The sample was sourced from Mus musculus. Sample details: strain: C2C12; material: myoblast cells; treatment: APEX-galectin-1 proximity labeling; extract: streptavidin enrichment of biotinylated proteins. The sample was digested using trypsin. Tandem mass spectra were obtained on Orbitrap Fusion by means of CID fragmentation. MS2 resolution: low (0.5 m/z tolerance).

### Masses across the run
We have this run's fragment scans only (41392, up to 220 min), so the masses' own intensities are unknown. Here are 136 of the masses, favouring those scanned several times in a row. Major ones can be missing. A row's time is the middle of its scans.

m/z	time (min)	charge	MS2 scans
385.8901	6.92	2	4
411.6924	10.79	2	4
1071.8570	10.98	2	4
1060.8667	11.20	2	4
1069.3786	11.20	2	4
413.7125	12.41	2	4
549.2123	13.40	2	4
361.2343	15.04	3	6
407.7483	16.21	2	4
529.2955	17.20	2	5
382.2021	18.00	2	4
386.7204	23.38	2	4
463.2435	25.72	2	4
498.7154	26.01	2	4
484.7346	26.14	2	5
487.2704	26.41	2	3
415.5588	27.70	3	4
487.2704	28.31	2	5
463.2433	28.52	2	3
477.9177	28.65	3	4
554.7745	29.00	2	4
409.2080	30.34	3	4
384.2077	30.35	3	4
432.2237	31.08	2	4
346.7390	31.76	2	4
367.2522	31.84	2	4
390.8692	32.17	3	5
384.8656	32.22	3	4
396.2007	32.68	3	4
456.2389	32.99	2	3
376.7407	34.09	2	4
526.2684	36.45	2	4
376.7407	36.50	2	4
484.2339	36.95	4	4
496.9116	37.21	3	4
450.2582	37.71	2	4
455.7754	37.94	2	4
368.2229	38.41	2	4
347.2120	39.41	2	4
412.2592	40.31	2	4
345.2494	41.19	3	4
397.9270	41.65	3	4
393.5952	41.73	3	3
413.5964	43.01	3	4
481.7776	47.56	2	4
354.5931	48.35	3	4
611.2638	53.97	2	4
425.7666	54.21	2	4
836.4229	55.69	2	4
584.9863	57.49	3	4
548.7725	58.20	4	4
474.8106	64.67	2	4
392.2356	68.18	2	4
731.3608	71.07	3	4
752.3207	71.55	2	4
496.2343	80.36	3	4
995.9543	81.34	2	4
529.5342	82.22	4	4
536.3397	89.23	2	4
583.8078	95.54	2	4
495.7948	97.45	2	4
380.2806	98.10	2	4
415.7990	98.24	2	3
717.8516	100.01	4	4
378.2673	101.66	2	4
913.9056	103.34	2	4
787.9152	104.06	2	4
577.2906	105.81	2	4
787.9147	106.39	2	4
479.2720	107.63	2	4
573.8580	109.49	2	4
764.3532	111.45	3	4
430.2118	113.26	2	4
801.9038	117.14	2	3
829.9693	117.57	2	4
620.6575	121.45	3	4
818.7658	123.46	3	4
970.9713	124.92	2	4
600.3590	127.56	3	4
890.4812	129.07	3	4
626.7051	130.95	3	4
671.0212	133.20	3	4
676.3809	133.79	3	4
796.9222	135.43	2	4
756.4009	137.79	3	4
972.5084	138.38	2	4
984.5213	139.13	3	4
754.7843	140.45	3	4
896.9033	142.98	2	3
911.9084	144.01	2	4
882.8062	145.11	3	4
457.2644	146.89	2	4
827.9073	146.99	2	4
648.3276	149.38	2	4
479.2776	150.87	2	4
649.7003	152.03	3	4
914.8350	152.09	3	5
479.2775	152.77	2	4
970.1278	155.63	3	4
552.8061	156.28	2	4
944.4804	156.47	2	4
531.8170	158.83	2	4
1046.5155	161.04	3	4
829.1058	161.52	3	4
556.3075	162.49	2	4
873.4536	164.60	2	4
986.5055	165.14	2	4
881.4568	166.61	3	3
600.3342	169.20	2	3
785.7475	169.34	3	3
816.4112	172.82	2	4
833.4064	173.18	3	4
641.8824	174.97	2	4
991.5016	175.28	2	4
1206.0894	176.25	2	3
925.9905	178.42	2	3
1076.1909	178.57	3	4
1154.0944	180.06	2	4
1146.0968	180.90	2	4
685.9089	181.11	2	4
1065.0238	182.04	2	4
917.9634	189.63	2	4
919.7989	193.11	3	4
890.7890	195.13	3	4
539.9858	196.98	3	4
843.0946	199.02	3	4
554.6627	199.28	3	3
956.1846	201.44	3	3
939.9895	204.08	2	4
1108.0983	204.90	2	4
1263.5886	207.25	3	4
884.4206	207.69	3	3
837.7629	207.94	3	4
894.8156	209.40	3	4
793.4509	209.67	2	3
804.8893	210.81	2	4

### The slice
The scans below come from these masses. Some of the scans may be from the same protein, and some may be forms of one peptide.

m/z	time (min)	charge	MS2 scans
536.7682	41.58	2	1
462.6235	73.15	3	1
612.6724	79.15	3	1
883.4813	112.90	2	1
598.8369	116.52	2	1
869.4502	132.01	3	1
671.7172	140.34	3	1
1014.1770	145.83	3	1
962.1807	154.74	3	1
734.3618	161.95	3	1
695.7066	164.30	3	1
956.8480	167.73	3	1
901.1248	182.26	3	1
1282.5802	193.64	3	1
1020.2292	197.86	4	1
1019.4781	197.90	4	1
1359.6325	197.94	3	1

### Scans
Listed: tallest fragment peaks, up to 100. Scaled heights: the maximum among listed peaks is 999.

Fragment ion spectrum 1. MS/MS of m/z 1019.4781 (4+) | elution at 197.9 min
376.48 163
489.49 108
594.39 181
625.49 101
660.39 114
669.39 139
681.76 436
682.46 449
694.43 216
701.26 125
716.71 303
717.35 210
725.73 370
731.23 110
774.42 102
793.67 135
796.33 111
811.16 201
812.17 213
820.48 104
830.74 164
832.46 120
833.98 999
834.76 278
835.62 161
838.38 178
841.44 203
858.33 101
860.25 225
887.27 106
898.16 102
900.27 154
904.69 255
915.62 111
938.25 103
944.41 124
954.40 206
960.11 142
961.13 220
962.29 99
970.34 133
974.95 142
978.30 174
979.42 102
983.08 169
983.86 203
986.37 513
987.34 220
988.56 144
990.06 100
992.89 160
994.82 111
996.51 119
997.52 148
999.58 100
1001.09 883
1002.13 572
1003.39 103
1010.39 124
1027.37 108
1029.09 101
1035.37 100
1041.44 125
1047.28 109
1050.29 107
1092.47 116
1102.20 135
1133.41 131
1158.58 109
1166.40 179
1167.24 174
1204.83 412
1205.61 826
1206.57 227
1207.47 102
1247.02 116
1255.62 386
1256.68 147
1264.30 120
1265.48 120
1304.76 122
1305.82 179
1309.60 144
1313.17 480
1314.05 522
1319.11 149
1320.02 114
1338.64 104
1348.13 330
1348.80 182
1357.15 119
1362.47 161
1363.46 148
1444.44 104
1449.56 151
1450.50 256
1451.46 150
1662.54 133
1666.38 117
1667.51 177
Best hit: [TMT6plex]-SWVEETC[Carbamidomethyl]ESIDTPEC[Carbamidomethyl]PAEFESPPTLLFSLDGFR
Match probability: 90%
Could also be: n/a
Protein: Ectonucleotide pyrophosphatase/phosphodiesterase family member 1 (Enpp1, P06802)
Ions assigned: y12++ = 681.76; b10++ or y13++ = 725.73; b4 = 731.23; b12++ = 833.98; b5 = 860.25; y8 = 954.40; b18-H2O++ = 1166.40; y21++ = 1204.83; y22++ = 1255.62; y11 = 1265.48; y23++ = 1313.17; b20++ = 1314.05; b21-H2O++ = 1348.13; b21++ = 1357.15; y12 = 1362.47; y12 iso1 = 1363.46; y13 = 1449.56; b10 = 1450.50; b10 iso1 = 1451.46

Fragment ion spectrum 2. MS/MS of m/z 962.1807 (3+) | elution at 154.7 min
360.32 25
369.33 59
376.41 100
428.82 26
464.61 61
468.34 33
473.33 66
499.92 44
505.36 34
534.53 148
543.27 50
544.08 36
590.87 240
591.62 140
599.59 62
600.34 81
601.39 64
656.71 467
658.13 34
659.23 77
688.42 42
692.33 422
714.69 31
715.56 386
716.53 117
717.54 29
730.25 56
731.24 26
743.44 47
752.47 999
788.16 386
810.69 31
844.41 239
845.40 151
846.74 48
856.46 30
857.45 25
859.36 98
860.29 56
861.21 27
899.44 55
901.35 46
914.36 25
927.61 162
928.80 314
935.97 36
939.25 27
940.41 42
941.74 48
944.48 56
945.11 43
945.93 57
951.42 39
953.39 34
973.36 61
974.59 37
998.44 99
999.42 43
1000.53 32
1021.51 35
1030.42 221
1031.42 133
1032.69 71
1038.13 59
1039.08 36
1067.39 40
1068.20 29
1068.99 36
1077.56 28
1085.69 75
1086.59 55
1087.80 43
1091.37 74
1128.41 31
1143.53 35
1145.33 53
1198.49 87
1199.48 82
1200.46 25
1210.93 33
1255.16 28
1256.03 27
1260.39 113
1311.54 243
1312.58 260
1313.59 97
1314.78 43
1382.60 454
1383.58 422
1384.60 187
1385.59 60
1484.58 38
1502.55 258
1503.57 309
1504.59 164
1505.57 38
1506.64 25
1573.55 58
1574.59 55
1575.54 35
Best hit: [TMT6plex]-ELESPAAASLLAPM[Oxidation]DLGEEPLEK[TMT6plex]
Match probability: 99%
Could also be: n/a
Protein: Ectonucleotide pyrophosphatase/phosphodiesterase family member 1 (Enpp1, P06802)
Ions assigned: y1 = 376.41; y2 = 505.36; y3-H2O = 600.34; b11++ = 656.71; b4 = 688.42; b12++ = 692.33; y4 = 715.56; y4 iso1 = 716.53; y5 = 844.41; y5 iso1 = 845.40; b6 = 856.46; b7 or b16++ = 927.61; y6 = 973.36; b8 = 998.44; b8 iso1 = 999.42; y7 = 1030.42; y7 iso1 = 1031.42; y8 = 1143.53; b10 = 1198.49; b10 iso1 = 1199.48; b11 = 1311.54; b12 = 1382.60; b12 iso1 = 1383.58; y11 = 1502.55; y12 = 1573.55; y12 iso1 = 1574.59

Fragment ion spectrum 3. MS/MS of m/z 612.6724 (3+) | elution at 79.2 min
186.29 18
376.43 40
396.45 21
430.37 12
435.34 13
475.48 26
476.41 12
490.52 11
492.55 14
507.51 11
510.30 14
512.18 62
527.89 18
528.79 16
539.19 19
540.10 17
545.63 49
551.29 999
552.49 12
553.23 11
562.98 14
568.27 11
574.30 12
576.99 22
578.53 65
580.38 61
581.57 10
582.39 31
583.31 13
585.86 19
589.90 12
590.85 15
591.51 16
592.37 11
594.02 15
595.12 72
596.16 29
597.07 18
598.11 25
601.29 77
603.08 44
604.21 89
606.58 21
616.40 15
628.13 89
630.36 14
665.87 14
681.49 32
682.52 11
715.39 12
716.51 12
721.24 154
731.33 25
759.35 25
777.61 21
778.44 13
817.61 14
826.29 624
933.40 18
Best hit: GQPIWVTANHQEVK[TMT6plex]
Match probability: 99%
Could also be: n/a
Protein: Ectonucleotide pyrophosphatase/phosphodiesterase family member 1 (Enpp1, P06802)
Ions assigned: y1 = 376.43; b4 = 396.45; y2 = 475.48; y12+++ = 551.29; y8++ = 578.53; b5 = 582.39; b5 iso1 = 583.31; y9++ = 628.13; y10++ = 721.24; y11++ = 777.61; y12++ = 826.29

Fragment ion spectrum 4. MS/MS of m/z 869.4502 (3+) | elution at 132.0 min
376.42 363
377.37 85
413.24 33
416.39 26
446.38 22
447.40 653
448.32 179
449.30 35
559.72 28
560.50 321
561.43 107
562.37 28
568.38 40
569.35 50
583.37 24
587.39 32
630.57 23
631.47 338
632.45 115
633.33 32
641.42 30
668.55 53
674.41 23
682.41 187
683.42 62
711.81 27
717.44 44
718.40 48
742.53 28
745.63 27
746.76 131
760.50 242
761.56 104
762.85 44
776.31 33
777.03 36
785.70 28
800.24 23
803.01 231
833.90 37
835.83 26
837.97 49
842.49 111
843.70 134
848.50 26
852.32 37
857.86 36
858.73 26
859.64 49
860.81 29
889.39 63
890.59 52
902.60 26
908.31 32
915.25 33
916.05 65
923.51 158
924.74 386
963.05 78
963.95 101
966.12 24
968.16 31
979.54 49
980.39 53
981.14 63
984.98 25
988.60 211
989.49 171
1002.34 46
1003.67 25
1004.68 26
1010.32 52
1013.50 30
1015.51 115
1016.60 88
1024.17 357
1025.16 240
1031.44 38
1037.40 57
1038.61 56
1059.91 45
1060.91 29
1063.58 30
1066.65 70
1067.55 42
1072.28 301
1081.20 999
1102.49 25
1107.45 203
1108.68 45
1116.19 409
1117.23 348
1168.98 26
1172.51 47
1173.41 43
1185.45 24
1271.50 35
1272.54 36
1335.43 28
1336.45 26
Best hit: LRPTDVPETYYSFNYEALAK[TMT6plex]
Match probability: 99%
Could also be: n/a
Protein: Ectonucleotide pyrophosphatase/phosphodiesterase family member 1 (Enpp1, P06802)
Ions assigned: y1 = 376.42; y1 iso1 = 377.37; y2 = 447.40; y2 iso1 = 448.32; y3 = 560.50; y3 iso1 = 561.43; b5 = 583.37; y4 = 631.47; y4 iso1 = 632.45; b6 = 682.41; b6 iso1 = 683.42; y5-H2O = 742.53; y5 = 760.50; y5 iso1 = 761.56; b14++ = 842.49; y6 = 923.51; y14++ = 963.05; b16++ = 988.60; b17++ = 1024.17; b19-H2O++ or b19-NH3++ = 1107.45; b19++ = 1116.19; b10 = 1172.51; b10 iso1 = 1173.41

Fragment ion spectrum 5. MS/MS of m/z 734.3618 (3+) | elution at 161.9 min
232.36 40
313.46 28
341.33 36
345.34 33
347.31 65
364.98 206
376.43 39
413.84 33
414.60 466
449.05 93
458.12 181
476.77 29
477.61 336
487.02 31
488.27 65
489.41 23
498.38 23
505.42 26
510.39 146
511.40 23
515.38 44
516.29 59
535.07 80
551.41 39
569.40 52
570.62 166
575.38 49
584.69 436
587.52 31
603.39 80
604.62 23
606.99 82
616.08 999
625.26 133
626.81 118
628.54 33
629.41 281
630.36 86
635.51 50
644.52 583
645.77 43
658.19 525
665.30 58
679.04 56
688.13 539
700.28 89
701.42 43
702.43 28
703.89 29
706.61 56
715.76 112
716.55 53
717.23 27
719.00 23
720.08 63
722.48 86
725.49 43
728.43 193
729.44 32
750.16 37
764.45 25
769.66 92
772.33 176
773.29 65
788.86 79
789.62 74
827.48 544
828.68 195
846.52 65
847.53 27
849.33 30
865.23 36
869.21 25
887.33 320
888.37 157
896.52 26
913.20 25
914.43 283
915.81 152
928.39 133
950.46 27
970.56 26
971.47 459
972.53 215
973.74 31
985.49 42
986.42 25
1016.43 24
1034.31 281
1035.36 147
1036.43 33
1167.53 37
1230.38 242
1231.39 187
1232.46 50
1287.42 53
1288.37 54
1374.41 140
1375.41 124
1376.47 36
Best hit: [TMT6plex]-N[Deamidated]GINVVSGPVFDFDYDGR
Match probability: 95%
Could also be: n/a
Protein: Ectonucleotide pyrophosphatase/phosphodiesterase family member 1 (Enpp1, P06802)
Ions assigned: y4 = 510.39; y4 iso1 = 511.40; b3 = 515.38; b9++ = 535.07; b10++ = 584.69; y10-H2O++ = 606.99; y10++ = 616.08; y5 = 625.26; b4 = 629.41; b4 iso1 = 630.36; y11++ = 644.52; b11++ = 658.19; y12++ = 688.13; b12++ = 715.76; b5 = 728.43; b5 iso1 = 729.44; y6 = 772.33; y6 iso1 = 773.29; b13++ = 788.86; b6 = 827.48; b14++ = 846.52; y7 = 887.33; y7 iso1 = 888.37; b7-H2O = 896.52; b7 = 914.43; b8 = 971.47; b8 iso1 = 972.53; b16++ = 985.49; y8-H2O = 1016.43; y8 = 1034.31; y8 iso1 = 1035.36; y10 = 1230.38; y10 iso1 = 1231.39

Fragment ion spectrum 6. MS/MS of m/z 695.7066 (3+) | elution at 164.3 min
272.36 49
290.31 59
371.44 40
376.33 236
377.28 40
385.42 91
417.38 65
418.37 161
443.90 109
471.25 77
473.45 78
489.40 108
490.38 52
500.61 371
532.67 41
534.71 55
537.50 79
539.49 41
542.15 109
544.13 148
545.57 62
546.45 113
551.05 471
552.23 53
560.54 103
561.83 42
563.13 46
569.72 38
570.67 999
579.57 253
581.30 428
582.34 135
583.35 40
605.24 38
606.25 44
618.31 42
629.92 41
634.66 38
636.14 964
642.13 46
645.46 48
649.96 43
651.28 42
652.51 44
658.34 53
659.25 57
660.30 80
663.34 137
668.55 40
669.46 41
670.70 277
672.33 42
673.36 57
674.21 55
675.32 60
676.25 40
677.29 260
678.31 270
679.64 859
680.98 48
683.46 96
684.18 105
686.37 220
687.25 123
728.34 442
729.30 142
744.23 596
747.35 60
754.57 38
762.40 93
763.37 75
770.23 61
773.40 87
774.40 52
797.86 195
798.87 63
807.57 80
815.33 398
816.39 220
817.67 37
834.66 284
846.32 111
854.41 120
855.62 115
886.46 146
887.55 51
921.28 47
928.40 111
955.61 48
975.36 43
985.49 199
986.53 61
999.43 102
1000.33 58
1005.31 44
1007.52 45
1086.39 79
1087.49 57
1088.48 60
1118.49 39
Best hit: [TMT6plex]-VTDVELITGLSFYQDR
Match probability: 99%
Could also be: n/a
Protein: Ectonucleotide pyrophosphatase/phosphodiesterase family member 1 (Enpp1, P06802)
Ions assigned: b6++ = 443.90; y9++ = 544.13; b8++ = 551.05; b9-H2O++ = 570.67; b9++ = 579.57; y4 = 581.30; y4 iso1 = 582.34; b10++ = 636.14; b11++ = 679.64; y5 = 728.34; y5 iso1 = 729.30; b12-H2O++ = 744.23; b5 = 773.40; b5 iso1 = 774.40; y6 = 815.33; y6 iso1 = 816.39; b13++ = 834.66; b6 = 886.46; b6 iso1 = 887.55; y7 = 928.40; y8 = 985.49; y8 iso1 = 986.53

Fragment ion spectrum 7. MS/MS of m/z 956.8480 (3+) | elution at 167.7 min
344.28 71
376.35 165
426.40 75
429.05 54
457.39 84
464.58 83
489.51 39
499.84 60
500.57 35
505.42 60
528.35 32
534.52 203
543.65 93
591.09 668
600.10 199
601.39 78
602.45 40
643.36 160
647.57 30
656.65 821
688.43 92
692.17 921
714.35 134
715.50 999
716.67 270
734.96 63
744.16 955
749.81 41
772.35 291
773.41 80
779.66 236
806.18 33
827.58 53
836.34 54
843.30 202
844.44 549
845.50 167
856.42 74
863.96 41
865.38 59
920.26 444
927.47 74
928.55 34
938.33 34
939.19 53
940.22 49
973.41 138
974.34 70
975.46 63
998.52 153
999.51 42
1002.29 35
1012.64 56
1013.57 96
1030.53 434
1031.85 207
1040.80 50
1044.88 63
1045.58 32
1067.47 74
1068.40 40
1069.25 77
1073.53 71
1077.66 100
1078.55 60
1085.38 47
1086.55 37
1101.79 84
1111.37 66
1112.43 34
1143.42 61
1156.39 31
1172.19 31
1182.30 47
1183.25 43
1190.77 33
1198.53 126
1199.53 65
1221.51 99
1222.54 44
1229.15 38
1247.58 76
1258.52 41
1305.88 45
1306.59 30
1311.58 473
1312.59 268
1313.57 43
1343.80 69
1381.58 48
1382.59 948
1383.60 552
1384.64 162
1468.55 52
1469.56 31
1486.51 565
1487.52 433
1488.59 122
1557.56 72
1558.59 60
Against scan 2, the neutral mass is about 16.00 Da lighter. Recurring here: scan 2's b12, b12++, y1, y2, y4, y5, y6 and y7. Shifted by that mass: that scan's y11 to 1486.51.
Best hit: [TMT6plex]-ELESPAAASLLAPMDLGEEPLEK[TMT6plex]
Match probability: 99%
Could also be: n/a
Protein: Ectonucleotide pyrophosphatase/phosphodiesterase family member 1 (Enpp1, P06802)
Ions assigned: y1 = 376.35; y2 = 505.42; b11++ = 656.65; b4 = 688.43; b12++ = 692.17; y4 = 715.50; y4 iso1 = 716.67; y11++ = 744.16; y12++ = 779.66; y5 = 844.44; y5 iso1 = 845.50; b6 = 856.42; b16++ = 920.26; b7 = 927.47; b7 iso1 = 928.55; y6 = 973.41; y6 iso1 = 974.34; b8 = 998.52; b8 iso1 = 999.51; y7 = 1030.53; b9-H2O = 1067.47; b9-H2O iso1 = 1068.40; b19++ = 1077.66; b9 = 1085.38; b9 iso1 = 1086.55; b10 = 1198.53; b10 iso1 = 1199.53; y9 = 1258.52; b11 = 1311.58; b11 iso1 = 1312.59; b12 = 1382.59; b12 iso1 = 1383.60; y11 = 1486.51; y11 iso1 = 1487.52

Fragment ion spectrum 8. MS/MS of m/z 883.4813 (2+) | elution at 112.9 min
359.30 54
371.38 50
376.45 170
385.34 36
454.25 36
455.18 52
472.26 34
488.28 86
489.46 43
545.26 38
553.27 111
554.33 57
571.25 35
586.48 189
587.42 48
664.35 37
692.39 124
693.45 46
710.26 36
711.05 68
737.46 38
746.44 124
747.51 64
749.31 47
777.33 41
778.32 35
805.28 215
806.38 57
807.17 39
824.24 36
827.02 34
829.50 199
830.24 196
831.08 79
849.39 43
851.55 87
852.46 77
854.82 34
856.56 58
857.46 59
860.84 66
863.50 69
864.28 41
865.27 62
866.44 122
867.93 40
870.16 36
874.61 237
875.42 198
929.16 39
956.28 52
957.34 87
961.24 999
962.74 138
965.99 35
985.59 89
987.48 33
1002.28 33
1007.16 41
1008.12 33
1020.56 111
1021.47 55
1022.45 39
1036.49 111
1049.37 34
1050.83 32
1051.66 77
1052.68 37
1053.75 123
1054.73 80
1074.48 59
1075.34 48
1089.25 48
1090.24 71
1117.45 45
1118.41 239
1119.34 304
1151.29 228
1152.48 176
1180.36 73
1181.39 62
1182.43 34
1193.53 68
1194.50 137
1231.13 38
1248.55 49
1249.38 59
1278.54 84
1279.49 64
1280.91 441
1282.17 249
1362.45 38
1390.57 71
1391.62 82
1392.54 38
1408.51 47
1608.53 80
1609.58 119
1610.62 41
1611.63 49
Best hit: [TMT6plex]-EEGFLSQC[Carbamidomethyl]PIK[TMT6plex]
Match probability: 99%
Could also be: n/a
Protein: Ectonucleotide pyrophosphatase/phosphodiesterase family member 1 (Enpp1, P06802)
Ions assigned: y1 = 376.45; b2 = 488.28; b3 = 545.26; y3 = 586.48; y3 iso1 = 587.42; a4 = 664.35; b4 = 692.39; b4 iso1 = 693.45; y4 = 746.44; y4 iso1 = 747.51; b5 = 805.28; b5 iso1 = 806.38; y5-NH3 = 857.46; y6 = 961.24; b7 = 1020.56; b7 iso1 = 1021.47; y9 = 1278.54; y9 iso1 = 1279.49

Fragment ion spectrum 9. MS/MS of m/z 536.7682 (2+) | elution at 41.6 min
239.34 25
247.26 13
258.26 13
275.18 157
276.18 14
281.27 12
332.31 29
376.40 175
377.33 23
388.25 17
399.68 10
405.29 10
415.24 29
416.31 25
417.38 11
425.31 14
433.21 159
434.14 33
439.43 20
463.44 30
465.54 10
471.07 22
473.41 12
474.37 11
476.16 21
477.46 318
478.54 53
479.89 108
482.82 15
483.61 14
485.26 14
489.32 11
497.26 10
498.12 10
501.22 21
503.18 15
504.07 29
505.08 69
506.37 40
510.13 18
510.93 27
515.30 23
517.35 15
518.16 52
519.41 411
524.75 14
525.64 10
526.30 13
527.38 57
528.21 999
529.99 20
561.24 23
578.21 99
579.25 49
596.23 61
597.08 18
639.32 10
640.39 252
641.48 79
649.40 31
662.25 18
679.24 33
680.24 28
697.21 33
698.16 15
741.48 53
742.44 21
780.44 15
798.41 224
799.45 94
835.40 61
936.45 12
Best hit: NC[Carbamidomethyl]GTYTK[TMT6plex]
Match probability: 99%
Could also be: n/a
Protein: Ectonucleotide pyrophosphatase/phosphodiesterase family member 1 (Enpp1, P06802)
Ions assigned: b2 = 275.18; b3 = 332.31; y1 = 376.40; y1 iso1 = 377.33; b4-H2O = 415.24; b4 = 433.21; b4 iso1 = 434.14; y2 = 477.46; y2 iso1 = 478.54; y6++ = 479.89; precursor-H2O++ = 528.21; b5-H2O = 578.21; b5 = 596.23; b5 iso1 = 597.08; y3 = 640.39; y3 iso1 = 641.48; b6-H2O = 679.24; b6 = 697.21; b6 iso1 = 698.16; y4 = 741.48; y4 iso1 = 742.44; y5 = 798.41; y5 iso1 = 799.45

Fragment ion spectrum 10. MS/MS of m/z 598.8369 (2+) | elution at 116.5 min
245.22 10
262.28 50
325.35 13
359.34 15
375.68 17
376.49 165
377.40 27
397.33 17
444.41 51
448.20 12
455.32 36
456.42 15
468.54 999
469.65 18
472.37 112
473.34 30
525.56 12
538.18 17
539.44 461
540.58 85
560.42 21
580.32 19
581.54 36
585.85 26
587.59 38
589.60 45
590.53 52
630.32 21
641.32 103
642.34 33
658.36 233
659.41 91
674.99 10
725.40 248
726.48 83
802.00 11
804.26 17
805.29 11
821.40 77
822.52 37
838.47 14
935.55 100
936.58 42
Best hit: FNPLWYK[TMT6plex]
Match probability: 99%
Could also be: n/a
Protein: Ectonucleotide pyrophosphatase/phosphodiesterase family member 1 (Enpp1, P06802)
Ions assigned: b2 = 262.28; y1 = 376.49; y1 iso1 = 377.40; a4 = 444.41; b4-NH3 = 455.32; y5++ = 468.54; b4 = 472.37; b4 iso1 = 473.34; y2 = 539.44; y2 iso1 = 540.58; a5 = 630.32; b5-NH3 = 641.32; b5-NH3 iso1 = 642.34; b5 = 658.36; b5 iso1 = 659.41; y3 = 725.40; y3 iso1 = 726.48; b6 = 821.40; b6 iso1 = 822.52; y5 = 935.55; y5 iso1 = 936.58

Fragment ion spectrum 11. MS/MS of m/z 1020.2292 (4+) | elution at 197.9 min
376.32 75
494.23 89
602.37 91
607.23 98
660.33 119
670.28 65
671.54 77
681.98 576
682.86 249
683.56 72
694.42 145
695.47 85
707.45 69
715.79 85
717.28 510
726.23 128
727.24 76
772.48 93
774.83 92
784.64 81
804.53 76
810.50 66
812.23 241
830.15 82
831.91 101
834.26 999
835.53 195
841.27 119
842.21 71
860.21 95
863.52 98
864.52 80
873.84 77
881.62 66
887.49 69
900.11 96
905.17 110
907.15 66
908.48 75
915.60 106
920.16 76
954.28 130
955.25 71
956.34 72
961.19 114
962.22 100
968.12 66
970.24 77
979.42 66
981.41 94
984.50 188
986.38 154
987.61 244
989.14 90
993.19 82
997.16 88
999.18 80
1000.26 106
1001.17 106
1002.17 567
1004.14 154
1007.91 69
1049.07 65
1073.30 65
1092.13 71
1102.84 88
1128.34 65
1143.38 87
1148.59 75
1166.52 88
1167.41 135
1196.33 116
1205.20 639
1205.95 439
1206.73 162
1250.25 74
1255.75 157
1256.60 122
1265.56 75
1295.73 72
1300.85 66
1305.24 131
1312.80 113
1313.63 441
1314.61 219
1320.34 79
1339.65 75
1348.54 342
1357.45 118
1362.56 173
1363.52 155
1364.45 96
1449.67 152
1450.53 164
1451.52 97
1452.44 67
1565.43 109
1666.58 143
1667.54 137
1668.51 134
Best hit: [TMT6plex]-SWVEETC[Carbamidomethyl]ESIDTPEC[Carbamidomethyl]PAEFESPPTLLFSLDGFR as its M+3 isotope
Match probability: 99%
Could also be: n/a
Protein: Ectonucleotide pyrophosphatase/phosphodiesterase family member 1 (Enpp1, P06802)
Ions assigned: y4 = 494.23; b3 = 602.37; y5 = 607.23; y12++ = 681.98; y6 = 694.42; y6 iso1 = 695.47; y7 = 841.27; b5 = 860.21; y15++ = 863.52; y8 = 954.28; y8 iso1 = 955.25; b6 = 961.19; y19++ = 1092.13; b18-H2O++ = 1166.52; y21++ = 1205.20; b8 = 1250.25; y22++ = 1255.75; y11 = 1265.56; b20++ = 1313.63; b21-H2O++ or b21-NH3++ = 1348.54; b21++ = 1357.45; y12 = 1362.56; y12 iso1 = 1363.52; y13 = 1449.67; b10 = 1450.53; b10 iso1 = 1451.52; b11 = 1565.43; b12 = 1666.58; b12 iso1 = 1667.54

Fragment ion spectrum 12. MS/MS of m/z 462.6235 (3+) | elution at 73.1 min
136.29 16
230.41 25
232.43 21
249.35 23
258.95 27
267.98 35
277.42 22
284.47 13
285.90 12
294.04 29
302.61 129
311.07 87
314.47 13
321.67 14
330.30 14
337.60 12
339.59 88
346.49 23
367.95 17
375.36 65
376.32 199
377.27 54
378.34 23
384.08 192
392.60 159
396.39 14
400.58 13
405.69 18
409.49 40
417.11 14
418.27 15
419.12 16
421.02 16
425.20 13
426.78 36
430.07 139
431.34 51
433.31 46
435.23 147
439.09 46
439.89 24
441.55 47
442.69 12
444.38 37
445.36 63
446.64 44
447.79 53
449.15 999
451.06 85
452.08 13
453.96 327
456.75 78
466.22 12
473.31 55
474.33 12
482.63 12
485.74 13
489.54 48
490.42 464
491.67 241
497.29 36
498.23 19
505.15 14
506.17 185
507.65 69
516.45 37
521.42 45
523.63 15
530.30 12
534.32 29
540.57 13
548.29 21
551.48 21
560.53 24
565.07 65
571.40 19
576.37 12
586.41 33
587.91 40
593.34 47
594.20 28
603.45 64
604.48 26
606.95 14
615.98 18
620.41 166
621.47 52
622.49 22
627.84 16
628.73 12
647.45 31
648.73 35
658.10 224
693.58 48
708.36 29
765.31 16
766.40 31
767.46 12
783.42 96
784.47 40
Best hit: K[TMT6plex]YVYLNK[TMT6plex]
Match probability: 55%
Could also be: [TMT6plex]-KYVYLNK[TMT6plex] 5%
Protein: Ectonucleotide pyrophosphatase/phosphodiesterase family member 1 (Enpp1, P06802), if the peptide is right
Ions assigned (top candidate): b3++ = 311.07; y1 = 376.32; y1 iso1 = 377.27; y4++ = 384.08; b4++ = 392.60; y5++ = 433.31; b5++ = 449.15; y2-NH3 = 473.31; y2-NH3 iso1 = 474.33; y2 = 490.42; b2 = 521.42; y3-NH3 = 586.41; b3 = 620.41; b3 iso1 = 621.47; b4 = 783.42; b4 iso1 = 784.47

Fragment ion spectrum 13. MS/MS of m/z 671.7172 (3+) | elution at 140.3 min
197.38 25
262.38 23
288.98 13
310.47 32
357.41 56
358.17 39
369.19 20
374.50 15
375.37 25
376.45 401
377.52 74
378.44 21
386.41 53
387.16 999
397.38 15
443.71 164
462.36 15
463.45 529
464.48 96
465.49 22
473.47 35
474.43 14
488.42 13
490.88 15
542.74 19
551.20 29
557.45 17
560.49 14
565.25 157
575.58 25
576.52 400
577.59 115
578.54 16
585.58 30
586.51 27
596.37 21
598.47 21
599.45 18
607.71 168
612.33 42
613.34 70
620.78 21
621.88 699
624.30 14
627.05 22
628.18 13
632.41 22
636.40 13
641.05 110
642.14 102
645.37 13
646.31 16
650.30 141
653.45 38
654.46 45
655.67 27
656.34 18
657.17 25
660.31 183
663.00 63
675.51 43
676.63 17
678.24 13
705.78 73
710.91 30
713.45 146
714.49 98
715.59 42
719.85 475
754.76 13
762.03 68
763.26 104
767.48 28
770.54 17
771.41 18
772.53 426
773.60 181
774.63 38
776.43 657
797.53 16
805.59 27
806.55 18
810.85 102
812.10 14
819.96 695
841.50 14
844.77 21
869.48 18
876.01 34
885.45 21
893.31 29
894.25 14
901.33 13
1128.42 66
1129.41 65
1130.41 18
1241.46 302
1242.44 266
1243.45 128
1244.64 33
Best hit: AEYLHTWGGLLPVISK[TMT6plex]
Match probability: 99%
Could also be: n/a
Protein: Ectonucleotide pyrophosphatase/phosphodiesterase family member 1 (Enpp1, P06802)
Ions assigned: y1 = 376.45; y1 iso1 = 377.52; y5++ = 387.16; y6++ = 443.71; y2 = 463.45; y2 iso1 = 464.48; b10++ = 565.25; y3 = 576.52; y3 iso1 = 577.59; b5-H2O = 596.37; y10-H2O++ = 641.05; y10++ = 650.30; y4 = 675.51; y4 iso1 = 676.63; b13++ = 719.85; y5 = 772.53; y5 iso1 = 773.60; b15-H2O++ = 810.85

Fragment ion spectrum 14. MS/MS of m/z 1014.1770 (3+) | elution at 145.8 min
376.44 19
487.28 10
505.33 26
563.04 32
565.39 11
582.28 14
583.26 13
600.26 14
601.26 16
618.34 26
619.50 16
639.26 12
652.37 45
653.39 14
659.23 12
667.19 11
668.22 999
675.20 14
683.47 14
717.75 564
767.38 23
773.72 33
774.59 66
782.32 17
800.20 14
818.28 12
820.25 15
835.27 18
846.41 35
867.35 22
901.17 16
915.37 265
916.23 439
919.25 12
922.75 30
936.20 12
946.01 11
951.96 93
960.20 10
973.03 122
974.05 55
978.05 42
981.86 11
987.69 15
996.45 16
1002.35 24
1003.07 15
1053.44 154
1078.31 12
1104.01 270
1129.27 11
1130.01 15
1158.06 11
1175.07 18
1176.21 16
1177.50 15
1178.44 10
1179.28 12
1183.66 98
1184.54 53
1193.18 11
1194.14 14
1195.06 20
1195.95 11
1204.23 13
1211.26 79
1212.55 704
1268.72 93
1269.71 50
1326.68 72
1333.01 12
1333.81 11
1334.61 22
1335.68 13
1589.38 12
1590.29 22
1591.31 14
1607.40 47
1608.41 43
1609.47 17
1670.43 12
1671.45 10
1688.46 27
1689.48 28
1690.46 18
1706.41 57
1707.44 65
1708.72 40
Best hit: STSNDLGC[Carbamidomethyl]TC[Carbamidomethyl]DPWIVPIK[TMT6plex]DFEK[TMT6plex]
Match probability: 99%
Could also be: n/a
Protein: Ectonucleotide pyrophosphatase/phosphodiesterase family member 1 (Enpp1, P06802)
Ions assigned: y2 = 505.33; b6 = 618.34; y3 = 652.37; y3 iso1 = 653.39; y7++ = 668.22; y8++ = 717.75; y4 = 767.38; y9++ = 773.72; y11++ = 915.37; y20+++ = 951.96; y12++ = 973.03; y13++ = 1053.44; y14++ = 1104.01; y15++ = 1183.66; b19++ = 1195.06; b11 = 1211.26; y16++ = 1212.55; y17++ or b20++ = 1268.72; y7 = 1334.61; y7 iso1 = 1335.68; b14 = 1607.40; b14 iso1 = 1608.41; b15-H2O = 1688.46; b15 = 1706.41; b15 iso1 = 1707.44

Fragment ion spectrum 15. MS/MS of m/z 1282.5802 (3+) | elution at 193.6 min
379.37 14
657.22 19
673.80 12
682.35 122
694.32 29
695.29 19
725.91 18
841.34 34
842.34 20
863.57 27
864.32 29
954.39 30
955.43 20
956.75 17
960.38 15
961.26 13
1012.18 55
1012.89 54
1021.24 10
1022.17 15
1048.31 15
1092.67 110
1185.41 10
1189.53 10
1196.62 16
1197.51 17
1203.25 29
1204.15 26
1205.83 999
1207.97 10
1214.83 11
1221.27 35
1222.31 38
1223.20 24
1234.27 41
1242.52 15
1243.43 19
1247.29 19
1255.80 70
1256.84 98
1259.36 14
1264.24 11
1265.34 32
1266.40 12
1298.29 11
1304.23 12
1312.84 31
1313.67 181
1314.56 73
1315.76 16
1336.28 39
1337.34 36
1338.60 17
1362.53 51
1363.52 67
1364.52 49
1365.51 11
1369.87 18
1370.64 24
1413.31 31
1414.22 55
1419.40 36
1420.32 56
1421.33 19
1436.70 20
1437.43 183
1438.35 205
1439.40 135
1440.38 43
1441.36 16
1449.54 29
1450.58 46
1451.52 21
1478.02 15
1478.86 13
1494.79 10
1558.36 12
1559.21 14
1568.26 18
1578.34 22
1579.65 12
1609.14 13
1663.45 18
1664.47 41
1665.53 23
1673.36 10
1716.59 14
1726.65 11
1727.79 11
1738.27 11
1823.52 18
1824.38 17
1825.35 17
Compared with scan 1, this peptide measures about 229.16 Da lighter. The peaks in common include that scan's y8, y11, y12, y13 and y23++. Shifted by that mass: that scan's b10 to 1221.27.
Best hit: SWVEETC[Carbamidomethyl]ESIDTPEC[Carbamidomethyl]PAEFESPPTLLFSLDGFR
Match probability: 99%
Could also be: n/a
Protein: Ectonucleotide pyrophosphatase/phosphodiesterase family member 1 (Enpp1, P06802)
Ions assigned: y12++ = 682.35; y6 = 694.32; y7 = 841.34; y7 iso1 = 842.34; y15++ = 863.57; y8 = 954.39; y8 iso1 = 955.43; y18++ = 1012.18; b10-H2O = 1203.25; b10-H2O iso1 = 1204.15; b10 = 1221.27; y11 = 1265.34; y11 iso1 = 1266.40; y23++ = 1312.84; b11 = 1336.28; b11 iso1 = 1337.34; y12 = 1362.53; y25++ = 1413.31; b12-H2O = 1419.40; b12 = 1437.43; y13 = 1449.54

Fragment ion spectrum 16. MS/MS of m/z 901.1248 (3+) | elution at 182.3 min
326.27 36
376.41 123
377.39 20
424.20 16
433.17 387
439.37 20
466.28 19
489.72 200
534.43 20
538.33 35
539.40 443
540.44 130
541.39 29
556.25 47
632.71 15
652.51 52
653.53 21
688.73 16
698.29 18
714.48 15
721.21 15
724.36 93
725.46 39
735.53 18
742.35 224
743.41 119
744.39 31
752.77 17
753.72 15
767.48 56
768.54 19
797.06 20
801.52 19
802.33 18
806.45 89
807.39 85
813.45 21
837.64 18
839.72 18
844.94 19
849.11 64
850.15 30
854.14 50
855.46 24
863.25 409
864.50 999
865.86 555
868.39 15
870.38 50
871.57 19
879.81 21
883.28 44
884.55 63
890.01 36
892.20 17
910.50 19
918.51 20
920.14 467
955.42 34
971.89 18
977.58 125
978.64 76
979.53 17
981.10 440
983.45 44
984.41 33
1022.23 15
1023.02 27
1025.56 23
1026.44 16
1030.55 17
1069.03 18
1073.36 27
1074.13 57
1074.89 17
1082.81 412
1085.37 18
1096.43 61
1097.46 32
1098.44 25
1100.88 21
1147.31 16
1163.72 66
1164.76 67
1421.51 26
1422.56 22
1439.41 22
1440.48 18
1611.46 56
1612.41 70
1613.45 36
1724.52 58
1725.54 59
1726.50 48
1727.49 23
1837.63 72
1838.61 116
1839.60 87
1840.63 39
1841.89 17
Best hit: SGTYFWPGSDVEIDGILPDIYK[TMT6plex]
Match probability: 99%
Could also be: n/a
Protein: Ectonucleotide pyrophosphatase/phosphodiesterase family member 1 (Enpp1, P06802)
Ions assigned: y1 = 376.41; y1 iso1 = 377.39; y5++ = 433.17; y6++ = 489.72; b5-H2O = 538.33; y2 = 539.40; y2 iso1 = 540.44; b5 = 556.25; y3 = 652.51; y3 iso1 = 653.53; b6-H2O = 724.36; b6-H2O iso1 = 725.46; b6 = 742.35; b6 iso1 = 743.41; y4 = 767.48; y4 iso1 = 768.54; b15++ = 806.45; b16++ = 863.25; y5 = 864.50; a9 = 955.42; y6 = 977.58; y6 iso1 = 978.64; b9 = 983.45; b9 iso1 = 984.41; b19++ = 1025.56; b21++ = 1163.72

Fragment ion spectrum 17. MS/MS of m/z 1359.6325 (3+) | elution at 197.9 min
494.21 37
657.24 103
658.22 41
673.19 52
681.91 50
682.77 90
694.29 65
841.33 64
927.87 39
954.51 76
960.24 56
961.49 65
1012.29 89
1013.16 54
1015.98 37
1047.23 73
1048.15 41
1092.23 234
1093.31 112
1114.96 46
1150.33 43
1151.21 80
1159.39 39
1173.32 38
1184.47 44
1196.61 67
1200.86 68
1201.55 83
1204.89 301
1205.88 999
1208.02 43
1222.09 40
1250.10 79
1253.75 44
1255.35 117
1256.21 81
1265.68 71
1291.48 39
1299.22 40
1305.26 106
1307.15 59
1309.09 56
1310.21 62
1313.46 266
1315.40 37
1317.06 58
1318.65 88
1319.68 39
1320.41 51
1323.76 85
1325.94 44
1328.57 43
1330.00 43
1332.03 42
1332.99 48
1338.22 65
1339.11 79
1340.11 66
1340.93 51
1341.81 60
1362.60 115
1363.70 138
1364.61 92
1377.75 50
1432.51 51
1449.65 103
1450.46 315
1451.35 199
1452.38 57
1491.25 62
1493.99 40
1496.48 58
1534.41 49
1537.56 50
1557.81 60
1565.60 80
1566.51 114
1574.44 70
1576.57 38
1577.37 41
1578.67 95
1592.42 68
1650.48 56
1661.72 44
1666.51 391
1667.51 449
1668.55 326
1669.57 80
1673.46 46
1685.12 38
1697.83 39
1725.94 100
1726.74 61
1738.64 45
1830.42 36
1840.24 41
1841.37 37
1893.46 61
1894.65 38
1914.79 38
Best hit: [TMT6plex]-SWVEETC[Carbamidomethyl]ESIDTPEC[Carbamidomethyl]PAEFESPPTLLFSLDGFR as its M+2 isotope
Match probability: 99%
Could also be: n/a
Protein: Ectonucleotide pyrophosphatase/phosphodiesterase family member 1 (Enpp1, P06802)
Ions assigned: y4 = 494.21; y6 = 694.29; y7 = 841.33; y16++ = 927.87; b6 = 961.49; y18++ = 1012.29; y19++ = 1092.23; y21++ = 1204.89; y22++ = 1255.35; y11 = 1265.68; b20++ or y23++ = 1313.46; y12 = 1362.60; y13 = 1449.65; b10 = 1450.46; b10 iso1 = 1451.35; y27++ = 1557.81; b11 = 1565.60; y14 = 1578.67; b12 = 1666.51; b12 iso1 = 1667.51; y15 or b28-H2O++ = 1725.94

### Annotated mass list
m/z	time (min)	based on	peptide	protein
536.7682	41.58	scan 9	NC[Carbamidomethyl]GTYTK[TMT6plex]	Enpp1
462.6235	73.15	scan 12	K[TMT6plex]YVYLNK[TMT6plex] (uncertain)	Enpp1, if the peptide is right
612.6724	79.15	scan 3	GQPIWVTANHQEVK[TMT6plex]	Enpp1
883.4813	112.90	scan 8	[TMT6plex]-EEGFLSQC[Carbamidomethyl]PIK[TMT6plex]	Enpp1
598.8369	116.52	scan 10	FNPLWYK[TMT6plex]	Enpp1
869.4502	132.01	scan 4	LRPTDVPETYYSFNYEALAK[TMT6plex]	Enpp1
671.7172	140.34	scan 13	AEYLHTWGGLLPVISK[TMT6plex]	Enpp1
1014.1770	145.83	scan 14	STSNDLGC[Carbamidomethyl]TC[Carbamidomethyl]DPWIVPIK[TMT6plex]DFEK[TMT6plex]	Enpp1
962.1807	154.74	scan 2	[TMT6plex]-ELESPAAASLLAPM[Oxidation]DLGEEPLEK[TMT6plex]	Enpp1
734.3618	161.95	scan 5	[TMT6plex]-N[Deamidated]GINVVSGPVFDFDYDGR	Enpp1
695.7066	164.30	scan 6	[TMT6plex]-VTDVELITGLSFYQDR	Enpp1
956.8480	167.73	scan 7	[TMT6plex]-ELESPAAASLLAPMDLGEEPLEK[TMT6plex]	Enpp1
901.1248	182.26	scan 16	SGTYFWPGSDVEIDGILPDIYK[TMT6plex]	Enpp1
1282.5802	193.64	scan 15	SWVEETC[Carbamidomethyl]ESIDTPEC[Carbamidomethyl]PAEFESPPTLLFSLDGFR	Enpp1
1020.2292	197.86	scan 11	[TMT6plex]-SWVEETC[Carbamidomethyl]ESIDTPEC[Carbamidomethyl]PAEFESPPTLLFSLDGFR as its M+3 isotope	Enpp1
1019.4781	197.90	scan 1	[TMT6plex]-SWVEETC[Carbamidomethyl]ESIDTPEC[Carbamidomethyl]PAEFESPPTLLFSLDGFR	Enpp1
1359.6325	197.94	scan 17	[TMT6plex]-SWVEETC[Carbamidomethyl]ESIDTPEC[Carbamidomethyl]PAEFESPPTLLFSLDGFR as its M+2 isotope	Enpp1

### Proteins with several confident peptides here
- Scans 1, 2, 3, 4, 5, 6, 7, 8, 9, 10, 11, 13, 14, 15, 16 and 17: 12 peptides of Ectonucleotide pyrophosphatase/phosphodiesterase family member 1 (Enpp1, P06802). These scans cover residues 22-44, 171-219, 222-228, 278-320, 439-458, 589-621, 770-787 and 870-885 of its 906 residues. Scan 12 may belong here too.